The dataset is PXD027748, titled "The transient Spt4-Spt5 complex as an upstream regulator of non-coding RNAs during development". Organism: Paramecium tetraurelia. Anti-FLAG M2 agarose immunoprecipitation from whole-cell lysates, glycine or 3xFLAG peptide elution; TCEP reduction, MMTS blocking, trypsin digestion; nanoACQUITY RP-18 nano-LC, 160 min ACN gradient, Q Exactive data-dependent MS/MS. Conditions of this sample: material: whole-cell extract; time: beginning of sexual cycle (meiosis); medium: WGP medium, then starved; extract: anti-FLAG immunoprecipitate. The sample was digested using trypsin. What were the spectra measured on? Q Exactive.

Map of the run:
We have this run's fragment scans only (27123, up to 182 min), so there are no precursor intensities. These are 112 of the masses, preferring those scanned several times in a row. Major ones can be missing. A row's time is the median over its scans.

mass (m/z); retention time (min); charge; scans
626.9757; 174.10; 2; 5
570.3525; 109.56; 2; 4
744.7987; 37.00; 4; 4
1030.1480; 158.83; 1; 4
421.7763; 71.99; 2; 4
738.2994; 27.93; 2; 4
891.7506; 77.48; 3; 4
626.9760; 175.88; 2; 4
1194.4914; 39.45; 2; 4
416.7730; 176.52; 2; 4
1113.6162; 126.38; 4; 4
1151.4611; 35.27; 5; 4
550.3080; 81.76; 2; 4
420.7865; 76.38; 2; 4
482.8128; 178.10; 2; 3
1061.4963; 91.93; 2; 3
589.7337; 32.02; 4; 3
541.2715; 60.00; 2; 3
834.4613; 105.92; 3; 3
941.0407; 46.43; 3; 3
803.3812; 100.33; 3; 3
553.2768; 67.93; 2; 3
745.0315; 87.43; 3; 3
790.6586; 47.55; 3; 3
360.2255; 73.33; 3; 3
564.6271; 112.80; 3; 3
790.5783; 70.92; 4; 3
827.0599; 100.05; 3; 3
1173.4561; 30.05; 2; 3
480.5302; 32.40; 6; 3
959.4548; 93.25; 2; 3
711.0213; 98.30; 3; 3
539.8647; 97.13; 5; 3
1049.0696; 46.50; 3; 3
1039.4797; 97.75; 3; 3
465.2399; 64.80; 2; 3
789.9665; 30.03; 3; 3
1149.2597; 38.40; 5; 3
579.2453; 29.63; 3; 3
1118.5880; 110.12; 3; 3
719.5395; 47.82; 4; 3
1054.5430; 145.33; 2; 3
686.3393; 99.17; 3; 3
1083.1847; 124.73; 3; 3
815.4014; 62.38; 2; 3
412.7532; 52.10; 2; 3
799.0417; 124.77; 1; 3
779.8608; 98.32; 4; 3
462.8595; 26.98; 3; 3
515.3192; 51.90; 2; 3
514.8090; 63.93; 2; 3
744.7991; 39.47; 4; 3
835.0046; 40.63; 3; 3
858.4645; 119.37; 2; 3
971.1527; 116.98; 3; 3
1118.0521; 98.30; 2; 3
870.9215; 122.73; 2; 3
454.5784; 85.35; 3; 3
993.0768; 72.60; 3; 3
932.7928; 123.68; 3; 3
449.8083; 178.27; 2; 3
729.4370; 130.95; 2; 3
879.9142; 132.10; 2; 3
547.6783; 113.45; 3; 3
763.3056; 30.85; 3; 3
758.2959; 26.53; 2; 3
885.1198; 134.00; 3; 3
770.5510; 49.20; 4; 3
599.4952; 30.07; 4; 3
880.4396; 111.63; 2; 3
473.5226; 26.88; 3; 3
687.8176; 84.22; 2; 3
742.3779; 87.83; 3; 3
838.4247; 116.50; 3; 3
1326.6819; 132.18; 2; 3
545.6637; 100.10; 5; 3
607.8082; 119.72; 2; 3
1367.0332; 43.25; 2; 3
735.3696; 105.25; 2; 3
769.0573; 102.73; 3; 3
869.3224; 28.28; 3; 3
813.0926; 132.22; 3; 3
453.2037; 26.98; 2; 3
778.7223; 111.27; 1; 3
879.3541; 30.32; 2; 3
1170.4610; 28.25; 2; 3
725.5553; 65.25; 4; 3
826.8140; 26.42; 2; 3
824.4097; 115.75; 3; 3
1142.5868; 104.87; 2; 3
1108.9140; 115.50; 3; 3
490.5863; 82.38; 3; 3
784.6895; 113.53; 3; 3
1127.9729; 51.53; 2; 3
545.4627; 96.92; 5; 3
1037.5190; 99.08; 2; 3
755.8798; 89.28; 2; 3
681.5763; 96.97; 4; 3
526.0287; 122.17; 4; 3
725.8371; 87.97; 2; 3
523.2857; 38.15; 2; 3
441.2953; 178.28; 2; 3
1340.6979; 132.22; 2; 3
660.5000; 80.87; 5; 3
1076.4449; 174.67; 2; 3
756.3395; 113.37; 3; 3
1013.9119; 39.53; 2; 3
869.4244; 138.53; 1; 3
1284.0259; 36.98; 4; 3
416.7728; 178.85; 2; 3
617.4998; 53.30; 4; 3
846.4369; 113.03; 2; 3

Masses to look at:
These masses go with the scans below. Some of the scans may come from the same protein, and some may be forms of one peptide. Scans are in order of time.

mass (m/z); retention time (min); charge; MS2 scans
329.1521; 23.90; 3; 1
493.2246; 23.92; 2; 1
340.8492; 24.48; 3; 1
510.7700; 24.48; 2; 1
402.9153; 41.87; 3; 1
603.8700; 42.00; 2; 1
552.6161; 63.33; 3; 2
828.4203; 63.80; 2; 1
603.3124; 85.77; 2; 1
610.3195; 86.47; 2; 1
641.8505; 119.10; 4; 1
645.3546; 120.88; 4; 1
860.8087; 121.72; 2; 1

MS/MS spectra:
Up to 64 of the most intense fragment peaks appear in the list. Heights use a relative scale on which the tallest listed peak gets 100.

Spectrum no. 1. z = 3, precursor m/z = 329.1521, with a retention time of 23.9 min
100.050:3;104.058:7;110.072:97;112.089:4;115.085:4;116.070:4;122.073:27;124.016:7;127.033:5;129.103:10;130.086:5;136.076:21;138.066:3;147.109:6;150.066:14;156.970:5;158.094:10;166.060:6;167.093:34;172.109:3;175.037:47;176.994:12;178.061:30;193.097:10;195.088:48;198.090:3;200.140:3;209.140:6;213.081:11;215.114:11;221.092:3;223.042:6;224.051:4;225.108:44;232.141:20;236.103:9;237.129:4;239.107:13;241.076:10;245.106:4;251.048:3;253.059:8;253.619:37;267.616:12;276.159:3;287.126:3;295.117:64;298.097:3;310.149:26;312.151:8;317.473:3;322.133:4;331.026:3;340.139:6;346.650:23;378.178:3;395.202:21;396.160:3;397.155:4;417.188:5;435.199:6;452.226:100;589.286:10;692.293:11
Peaks accounted for:
m/z 232.141: y2
m/z 395.202: y3
m/z 452.226: y4
m/z 589.286: y5
m/z 692.293: y6
m/z 346.650: y6²⁺
m/z 195.088: b2
m/z 267.616: b5²⁺
m/z 158.094: y1-NH3
m/z 215.114: y2-NH3
m/z 378.178: y3-NH3
m/z 435.199: y4-NH3
m/z 167.093: a2
m/z 193.097: int. GY-CO
m/z 213.081: int. CH-CO
m/z 221.092: int. GY
m/z 241.076: int. CH
m/z 298.097: int. CHG
m/z 110.072: H immonium
m/z 112.089: R-NH3 immonium
m/z 136.076: Y immonium
Candidate: GHVCHGYGR (prob. 0.99)

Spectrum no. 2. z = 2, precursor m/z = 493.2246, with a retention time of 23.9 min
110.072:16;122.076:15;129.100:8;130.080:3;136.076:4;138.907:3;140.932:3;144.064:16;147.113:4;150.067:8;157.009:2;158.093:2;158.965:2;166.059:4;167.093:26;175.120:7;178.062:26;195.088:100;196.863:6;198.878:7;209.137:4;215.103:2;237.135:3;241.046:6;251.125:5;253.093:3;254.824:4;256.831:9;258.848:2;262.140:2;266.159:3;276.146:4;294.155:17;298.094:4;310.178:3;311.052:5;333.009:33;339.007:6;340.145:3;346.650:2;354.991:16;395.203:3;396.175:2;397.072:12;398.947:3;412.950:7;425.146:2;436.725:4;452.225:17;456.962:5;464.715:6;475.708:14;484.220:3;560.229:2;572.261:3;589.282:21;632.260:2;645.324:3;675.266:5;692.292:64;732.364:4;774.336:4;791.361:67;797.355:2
The same neutral mass as scan 1, at another charge and at about the same time. Recurring here: scan 1's b2, y3, y4, y5, y6 and y6²⁺.
Peaks accounted for:
m/z 175.120: y1
m/z 395.203: y3
m/z 452.225: y4
m/z 589.282: y5
m/z 692.292: y6
m/z 346.650: y6²⁺
m/z 791.361: y7
m/z 464.715: y8²⁺
m/z 195.088: b2
m/z 294.155: b3
m/z 158.093: y1-NH3
m/z 572.261: y5-NH3
m/z 675.266: y6-NH3
m/z 774.336: y7-NH3
m/z 276.146: b3-H2O
m/z 167.093: a2
m/z 266.159: a3
m/z 484.220: p-H2O²⁺
m/z 237.135: int. HV
m/z 298.094: int. CHG
m/z 340.145: int. HVC
m/z 110.072: H immonium
m/z 136.076: Y immonium
Candidate: GHVCHGYGR (prob. 0.99)

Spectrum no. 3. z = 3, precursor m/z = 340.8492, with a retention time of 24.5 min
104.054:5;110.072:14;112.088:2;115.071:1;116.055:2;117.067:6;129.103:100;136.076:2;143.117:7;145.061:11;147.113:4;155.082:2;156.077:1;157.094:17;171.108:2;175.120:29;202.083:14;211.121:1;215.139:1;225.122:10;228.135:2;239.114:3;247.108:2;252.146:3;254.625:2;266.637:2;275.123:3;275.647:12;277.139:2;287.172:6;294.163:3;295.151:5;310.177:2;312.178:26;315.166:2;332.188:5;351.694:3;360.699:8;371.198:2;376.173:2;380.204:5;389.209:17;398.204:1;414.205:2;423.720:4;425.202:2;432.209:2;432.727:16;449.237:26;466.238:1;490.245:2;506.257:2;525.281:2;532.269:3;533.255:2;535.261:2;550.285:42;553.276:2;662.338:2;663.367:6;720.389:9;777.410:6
Peaks accounted for:
m/z 175.120: y1
m/z 312.178: y2
m/z 449.237: y3
m/z 225.122: y3²⁺
m/z 550.285: y4
m/z 275.647: y4²⁺
m/z 663.367: y5
m/z 332.188: y5²⁺
m/z 720.389: y6
m/z 360.699: y6²⁺
m/z 777.410: y7
m/z 389.209: y7²⁺
m/z 432.727: y8²⁺
m/z 423.720: b9²⁺
m/z 295.151: y2-NH3
m/z 432.209: y3-NH3
m/z 532.269: y4-H2O
m/z 533.255: y4-NH3
m/z 266.637: y4-H2O²⁺
m/z 351.694: y6-H2O²⁺
m/z 380.204: y7-H2O²⁺
m/z 129.103: a2
m/z 117.067: int. SG-CO
m/z 145.061: int. SG
m/z 202.083: int. SGG
m/z 211.121: int. TH-CO
m/z 215.139: int. LT
m/z 228.135: int. GGL
m/z 239.114: int. TH
m/z 275.123: int. HH
m/z 315.166: int. SGGL
m/z 376.173: int. THH
m/z 110.072: H immonium
m/z 112.088: R-NH3 immonium
Candidate: GVSGGLTHHR (prob. 0.99)

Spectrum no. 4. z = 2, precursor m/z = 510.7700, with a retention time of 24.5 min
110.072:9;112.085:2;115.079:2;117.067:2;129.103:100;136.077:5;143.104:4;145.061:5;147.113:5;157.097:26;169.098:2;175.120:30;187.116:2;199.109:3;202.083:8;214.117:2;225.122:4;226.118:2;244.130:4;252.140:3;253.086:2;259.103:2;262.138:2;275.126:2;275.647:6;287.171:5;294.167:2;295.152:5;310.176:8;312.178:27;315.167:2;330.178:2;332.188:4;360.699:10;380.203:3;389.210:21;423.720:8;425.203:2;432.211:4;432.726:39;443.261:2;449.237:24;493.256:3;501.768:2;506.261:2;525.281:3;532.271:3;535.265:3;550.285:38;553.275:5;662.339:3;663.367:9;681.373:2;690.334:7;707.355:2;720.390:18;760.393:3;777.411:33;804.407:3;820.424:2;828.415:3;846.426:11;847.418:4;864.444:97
Same neutral mass as scan 3, at another charge and at about the same time. Shared peaks include scan 3's y4, y5, y5²⁺, y6, y6²⁺, y7, y7²⁺ and y8²⁺.
Peaks accounted for:
m/z 175.120: y1
m/z 312.178: y2
m/z 449.237: y3
m/z 550.285: y4
m/z 663.367: y5
m/z 332.188: y5²⁺
m/z 720.390: y6
m/z 360.699: y6²⁺
m/z 777.411: y7
m/z 389.210: y7²⁺
m/z 864.444: y8
m/z 432.726: y8²⁺
m/z 157.097: b2
m/z 244.130: b3
m/z 846.426: b9
m/z 294.167: y2-H2O
m/z 295.152: y2-NH3
m/z 432.211: y3-NH3
m/z 532.271: y4-H2O
m/z 760.393: y7-NH3
m/z 380.203: y7-H2O²⁺
m/z 847.418: y8-NH3
m/z 226.118: b3-H2O
m/z 828.415: b9-H2O
m/z 129.103: a2
m/z 501.768: p-H2O²⁺
m/z 117.067: int. SG-CO
m/z 145.061: int. SG
m/z 202.083: int. SGG
m/z 275.126: int. HH
m/z 315.167: int. SGGL
m/z 110.072: H immonium
m/z 112.085: R-NH3 immonium
Candidate: GVSGGLTHHR (prob. 0.99)

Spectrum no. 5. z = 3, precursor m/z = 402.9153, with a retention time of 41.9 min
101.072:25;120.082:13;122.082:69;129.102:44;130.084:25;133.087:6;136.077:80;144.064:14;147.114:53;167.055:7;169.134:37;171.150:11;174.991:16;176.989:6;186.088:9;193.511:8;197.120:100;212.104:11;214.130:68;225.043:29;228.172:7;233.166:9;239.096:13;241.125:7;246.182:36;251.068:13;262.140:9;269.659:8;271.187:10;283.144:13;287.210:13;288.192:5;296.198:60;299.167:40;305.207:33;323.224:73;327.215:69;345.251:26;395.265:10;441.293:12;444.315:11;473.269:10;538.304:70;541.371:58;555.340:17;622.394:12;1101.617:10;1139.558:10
Peaks accounted for:
m/z 147.114: y1
m/z 246.182: y2
m/z 345.251: y3
m/z 444.315: y4
m/z 541.371: y5
m/z 271.187: y5²⁺
m/z 214.130: b2
m/z 327.215: b3
m/z 538.304: b5
m/z 269.659: b5²⁺
m/z 129.102: y1-H2O
m/z 130.084: y1-NH3
m/z 228.172: y2-H2O
m/z 296.198: int. PVV
m/z 395.265: int. PVVV
m/z 101.072: Q immonium
Candidate: GRLPNQPVVVK (prob. 0.99)

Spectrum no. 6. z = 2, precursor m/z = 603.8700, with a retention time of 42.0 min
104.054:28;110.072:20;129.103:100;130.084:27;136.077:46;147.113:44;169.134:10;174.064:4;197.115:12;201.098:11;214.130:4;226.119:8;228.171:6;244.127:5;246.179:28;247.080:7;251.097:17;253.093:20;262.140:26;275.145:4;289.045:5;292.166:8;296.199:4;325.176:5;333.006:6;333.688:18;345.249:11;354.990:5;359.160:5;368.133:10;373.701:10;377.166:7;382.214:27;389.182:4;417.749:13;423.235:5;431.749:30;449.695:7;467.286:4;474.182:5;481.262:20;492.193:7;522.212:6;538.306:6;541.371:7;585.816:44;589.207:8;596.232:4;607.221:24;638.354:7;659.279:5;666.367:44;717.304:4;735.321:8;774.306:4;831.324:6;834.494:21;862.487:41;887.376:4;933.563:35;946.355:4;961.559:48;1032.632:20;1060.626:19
Same neutral mass as scan 5, in a different charge state and at about the same time. Shared peaks include that scan's b2, b5, y1, y2, y3 and y5.
Peaks accounted for:
m/z 147.113: y1
m/z 246.179: y2
m/z 345.249: y3
m/z 541.371: y5
m/z 214.130: b2
m/z 538.306: b5
m/z 666.367: b6
m/z 333.688: b6²⁺
m/z 382.214: b7²⁺
m/z 862.487: b8
m/z 431.749: b8²⁺
m/z 961.559: b9
m/z 1060.626: b10
m/z 129.103: y1-H2O
m/z 130.084: y1-NH3
m/z 228.171: y2-H2O
m/z 325.176: b6-NH3²⁺
m/z 373.701: b7-NH3²⁺
m/z 423.235: b8-NH3²⁺
m/z 834.494: a8
m/z 933.563: a9
m/z 1032.632: a10
m/z 296.199: int. PVV
Candidate: GRLPNQPVVVK (prob. 0.99)

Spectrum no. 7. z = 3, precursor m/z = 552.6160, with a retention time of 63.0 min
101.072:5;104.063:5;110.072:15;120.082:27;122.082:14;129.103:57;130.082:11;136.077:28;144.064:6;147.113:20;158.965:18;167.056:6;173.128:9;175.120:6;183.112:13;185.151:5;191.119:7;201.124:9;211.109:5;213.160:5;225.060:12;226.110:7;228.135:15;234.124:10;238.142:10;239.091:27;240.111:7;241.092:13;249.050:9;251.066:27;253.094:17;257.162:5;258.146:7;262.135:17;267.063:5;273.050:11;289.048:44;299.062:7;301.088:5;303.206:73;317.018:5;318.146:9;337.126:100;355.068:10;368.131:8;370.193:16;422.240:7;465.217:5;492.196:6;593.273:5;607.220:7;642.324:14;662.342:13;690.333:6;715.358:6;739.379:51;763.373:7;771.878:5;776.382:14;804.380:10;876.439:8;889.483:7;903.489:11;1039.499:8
Peaks accounted for:
m/z 147.113: y1
m/z 422.240: y3
m/z 642.324: y5
m/z 739.379: y6
m/z 370.193: y6²⁺
m/z 876.439: y7
m/z 1039.499: y8
m/z 771.878: y12²⁺
m/z 228.135: b2
m/z 129.103: y1-H2O
m/z 257.162: y2-H2O
m/z 258.146: y2-NH3
m/z 211.109: b2-NH3
m/z 763.373: b6-NH3
m/z 318.146: int. PGY
m/z 465.217: int. PGYF
m/z 593.273: int. PGYFQ
m/z 101.072: Q immonium
m/z 110.072: H immonium
m/z 120.082: F immonium
m/z 136.077: Y immonium
Candidate: INFNKYHPGYFQK (prob. 0.99)

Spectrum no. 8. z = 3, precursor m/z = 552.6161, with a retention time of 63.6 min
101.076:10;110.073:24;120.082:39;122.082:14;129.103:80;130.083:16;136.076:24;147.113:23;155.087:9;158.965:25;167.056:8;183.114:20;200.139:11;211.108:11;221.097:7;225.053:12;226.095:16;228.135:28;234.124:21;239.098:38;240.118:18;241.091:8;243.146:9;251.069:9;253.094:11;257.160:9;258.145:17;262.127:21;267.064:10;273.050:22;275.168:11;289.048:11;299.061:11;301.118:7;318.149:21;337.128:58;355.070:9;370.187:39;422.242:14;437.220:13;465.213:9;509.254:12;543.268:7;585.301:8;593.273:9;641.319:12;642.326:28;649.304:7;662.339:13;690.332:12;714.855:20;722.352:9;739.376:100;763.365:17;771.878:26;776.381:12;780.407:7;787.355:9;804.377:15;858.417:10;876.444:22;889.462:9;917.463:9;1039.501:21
The same precursor as scan 7. Recurring here: that scan's y1, y3, y5, y6, y6²⁺, y7, y8 and y12²⁺.
Peaks accounted for:
m/z 147.113: y1
m/z 275.168: y2
m/z 422.242: y3
m/z 585.301: y4
m/z 642.326: y5
m/z 739.376: y6
m/z 370.187: y6²⁺
m/z 876.444: y7
m/z 1039.501: y8
m/z 641.319: y10²⁺
m/z 714.855: y11²⁺
m/z 771.878: y12²⁺
m/z 228.135: b2
m/z 780.407: b6
m/z 917.463: b7
m/z 129.103: y1-H2O
m/z 257.160: y2-H2O
m/z 258.145: y2-NH3
m/z 722.352: y6-NH3
m/z 211.108: b2-NH3
m/z 763.365: b6-NH3
m/z 200.139: a2
m/z 889.462: a7
m/z 243.146: int. NK
m/z 465.213: int. PGYF
m/z 543.268: int. NKYH
m/z 593.273: int. PGYFQ
m/z 110.073: H immonium
m/z 120.082: F immonium
m/z 136.076: Y immonium
Candidate: INFNKYHPGYFQK (prob. 0.99)

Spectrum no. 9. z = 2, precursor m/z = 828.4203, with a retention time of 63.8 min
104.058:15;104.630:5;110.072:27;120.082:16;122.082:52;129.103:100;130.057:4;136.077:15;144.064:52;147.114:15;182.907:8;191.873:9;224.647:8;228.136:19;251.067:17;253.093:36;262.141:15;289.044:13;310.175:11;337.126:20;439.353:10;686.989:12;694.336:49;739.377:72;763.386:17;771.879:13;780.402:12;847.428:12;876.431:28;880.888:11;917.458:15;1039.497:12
Same neutral mass as scan 7, in a different charge state. Recurring here: scan 7's b2, y1, y6, y7, y8 and y12²⁺.
Peaks accounted for:
m/z 147.114: y1
m/z 739.377: y6
m/z 876.431: y7
m/z 1039.497: y8
m/z 771.879: y12²⁺
m/z 228.136: b2
m/z 780.402: b6
m/z 917.458: b7
m/z 129.103: y1-H2O
m/z 763.386: b6-NH3
m/z 110.072: H immonium
m/z 120.082: F immonium
m/z 136.077: Y immonium
Candidate: INFNKYHPGYFQK (prob. 0.99)

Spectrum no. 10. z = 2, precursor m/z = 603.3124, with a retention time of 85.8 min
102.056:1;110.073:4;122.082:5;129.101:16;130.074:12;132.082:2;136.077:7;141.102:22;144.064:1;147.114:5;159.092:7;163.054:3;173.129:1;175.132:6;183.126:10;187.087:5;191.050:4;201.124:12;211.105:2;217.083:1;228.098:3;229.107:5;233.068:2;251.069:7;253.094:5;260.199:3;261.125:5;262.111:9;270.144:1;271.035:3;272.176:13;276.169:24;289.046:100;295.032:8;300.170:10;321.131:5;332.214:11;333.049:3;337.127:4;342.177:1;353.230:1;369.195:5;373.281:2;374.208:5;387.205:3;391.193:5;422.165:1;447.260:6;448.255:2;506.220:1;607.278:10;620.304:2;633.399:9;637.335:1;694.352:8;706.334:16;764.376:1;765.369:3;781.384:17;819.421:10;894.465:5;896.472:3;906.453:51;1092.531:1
Peaks accounted for:
m/z 276.169: y2
m/z 391.193: y3
m/z 506.220: y4
m/z 706.334: y6
m/z 819.421: y7
m/z 906.453: y8
m/z 1092.531: y9
m/z 300.170: b2
m/z 387.205: b3
m/z 369.195: b3-H2O
m/z 272.176: a2
m/z 159.092: W immonium
Candidate: LWSLVTDDTR (prob. 0.99)

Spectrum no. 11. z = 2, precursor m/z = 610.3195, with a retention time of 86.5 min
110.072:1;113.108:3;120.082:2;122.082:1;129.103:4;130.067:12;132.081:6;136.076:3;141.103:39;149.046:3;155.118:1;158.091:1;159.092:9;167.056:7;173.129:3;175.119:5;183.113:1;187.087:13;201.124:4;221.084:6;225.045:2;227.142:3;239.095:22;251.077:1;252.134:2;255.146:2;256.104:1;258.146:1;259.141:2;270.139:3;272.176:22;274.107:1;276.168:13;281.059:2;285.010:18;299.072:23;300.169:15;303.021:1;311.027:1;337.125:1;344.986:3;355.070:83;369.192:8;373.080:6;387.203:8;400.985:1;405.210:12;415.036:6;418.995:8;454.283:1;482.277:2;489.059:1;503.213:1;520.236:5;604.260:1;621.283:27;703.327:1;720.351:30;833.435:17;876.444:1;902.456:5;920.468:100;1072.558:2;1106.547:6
Peaks accounted for:
m/z 175.119: y1
m/z 276.168: y2
m/z 405.210: y3
m/z 520.236: y4
m/z 621.283: y5
m/z 720.351: y6
m/z 833.435: y7
m/z 920.468: y8
m/z 1106.547: y9
m/z 300.169: b2
m/z 387.203: b3
m/z 158.091: y1-NH3
m/z 259.141: y2-NH3
m/z 503.213: y4-NH3
m/z 604.260: y5-NH3
m/z 703.327: y6-NH3
m/z 902.456: y8-H2O
m/z 369.192: b3-H2O
m/z 482.277: b4-H2O
m/z 272.176: a2
m/z 173.129: int. SL-CO
m/z 183.113: int. SL-H2O
m/z 201.124: int. SL
m/z 159.092: W immonium
Candidate: LWSLVTDETR (prob. 0.99)

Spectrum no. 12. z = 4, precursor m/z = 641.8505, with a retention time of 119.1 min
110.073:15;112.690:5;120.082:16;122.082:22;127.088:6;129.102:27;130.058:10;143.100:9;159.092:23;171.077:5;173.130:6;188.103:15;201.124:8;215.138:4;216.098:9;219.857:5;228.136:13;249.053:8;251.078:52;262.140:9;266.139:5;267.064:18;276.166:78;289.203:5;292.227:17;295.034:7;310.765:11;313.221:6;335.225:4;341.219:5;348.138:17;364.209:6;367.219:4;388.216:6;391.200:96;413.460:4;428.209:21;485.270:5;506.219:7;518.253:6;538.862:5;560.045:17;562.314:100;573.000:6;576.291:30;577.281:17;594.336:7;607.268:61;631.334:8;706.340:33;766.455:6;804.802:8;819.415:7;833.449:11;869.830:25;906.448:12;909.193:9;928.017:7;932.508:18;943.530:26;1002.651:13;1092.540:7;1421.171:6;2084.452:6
Against scan 10, this peptide measures about 1358.76 Da heavier. Shared peaks include that scan's y2, y3, y4, y6, y7, y8 and y9.
Peaks accounted for:
m/z 276.166: y2
m/z 391.200: y3
m/z 506.219: y4
m/z 607.268: y5
m/z 706.340: y6
m/z 819.415: y7
m/z 906.448: y8
m/z 1092.540: y9
m/z 216.098: b2
m/z 594.336: b5
m/z 188.103: a2
m/z 110.073: H immonium
m/z 159.092: W immonium
Candidate: NTLHKPVVNIDKLWSLVTDDTR (prob. 0.90)

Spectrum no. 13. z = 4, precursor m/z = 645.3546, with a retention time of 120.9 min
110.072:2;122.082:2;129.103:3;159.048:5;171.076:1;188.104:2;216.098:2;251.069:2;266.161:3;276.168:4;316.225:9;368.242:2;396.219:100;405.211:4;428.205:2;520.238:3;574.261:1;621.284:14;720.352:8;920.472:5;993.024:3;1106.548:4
Against scan 11, the neutral mass is about 1358.76 Da heavier. Shared peaks include scan 11's y2, y3, y4, y5, y6, y8 and y9.
Peaks accounted for:
m/z 276.168: y2
m/z 405.211: y3
m/z 520.238: y4
m/z 621.284: y5
m/z 720.352: y6
m/z 920.472: y8
m/z 1106.548: y9
m/z 216.098: b2
m/z 188.104: a2
m/z 110.072: H immonium
Candidate: NTLHKPVVNIDKLWSLVTDETR (prob. 0.90)

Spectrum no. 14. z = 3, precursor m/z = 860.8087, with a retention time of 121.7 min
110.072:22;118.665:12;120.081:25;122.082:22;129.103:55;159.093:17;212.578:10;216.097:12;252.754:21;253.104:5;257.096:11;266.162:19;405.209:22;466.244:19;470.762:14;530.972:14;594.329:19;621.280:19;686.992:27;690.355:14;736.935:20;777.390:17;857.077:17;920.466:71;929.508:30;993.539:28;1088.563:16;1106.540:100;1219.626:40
Peaks accounted for:
m/z 405.209: y3
m/z 621.280: y5
m/z 920.466: y8
m/z 1106.540: y9
m/z 1219.626: y10
m/z 216.097: b2
m/z 466.244: b4
m/z 594.329: b5
m/z 736.935: b13²⁺
m/z 266.162: int. HK
m/z 110.072: H immonium
m/z 159.093: W immonium
Candidate: NTLHKPVVNIDKLWSLVTDETR isolated at M+2 (prob. 0.90)

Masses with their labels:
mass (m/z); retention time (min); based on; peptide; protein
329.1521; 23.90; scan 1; GHVCHGYGR; Large ribosomal subunit protein uL15/eL18 domain-containing protein (A0DV67)
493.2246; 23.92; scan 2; GHVCHGYGR; Large ribosomal subunit protein uL15/eL18 domain-containing protein (A0DV67)
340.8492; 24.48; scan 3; GVSGGLTHHR; Large ribosomal subunit protein uL15/eL18 domain-containing protein (A0DV67)
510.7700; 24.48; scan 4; GVSGGLTHHR; Large ribosomal subunit protein uL15/eL18 domain-containing protein (A0DV67)
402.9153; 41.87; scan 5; GRLPNQPVVVK; Large ribosomal subunit protein uL15/eL18 domain-containing protein (A0DV67)
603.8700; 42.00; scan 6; GRLPNQPVVVK; Large ribosomal subunit protein uL15/eL18 domain-containing protein (A0DV67)
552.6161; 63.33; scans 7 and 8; INFNKYHPGYFQK; Large ribosomal subunit protein uL15/eL18 domain-containing protein (A0DV67)
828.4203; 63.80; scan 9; INFNKYHPGYFQK; Large ribosomal subunit protein uL15/eL18 domain-containing protein (A0DV67)
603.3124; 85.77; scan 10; LWSLVTDDTR; a variant or close relative of Large ribosomal subunit protein uL15/eL18 domain-containing protein (A0DV67)
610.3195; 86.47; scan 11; LWSLVTDETR; Large ribosomal subunit protein uL15/eL18 domain-containing protein (A0DV67)
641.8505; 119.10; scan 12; NTLHKPVVNIDKLWSLVTDDTR; a variant or close relative of Large ribosomal subunit protein uL15/eL18 domain-containing protein (A0DV67)
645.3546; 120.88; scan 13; NTLHKPVVNIDKLWSLVTDETR; Large ribosomal subunit protein uL15/eL18 domain-containing protein (A0DV67)
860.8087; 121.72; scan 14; NTLHKPVVNIDKLWSLVTDETR isolated at M+2; Large ribosomal subunit protein uL15/eL18 domain-containing protein (A0DV67)

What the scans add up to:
- Scans 1, 2, 3, 4, 5, 6, 7, 8, 9, 10, 11, 12, 13 and 14: 8 peptides of Large ribosomal subunit protein uL15/eL18 domain-containing protein (GSPATT00020598001, A0DV67) or of its close relatives.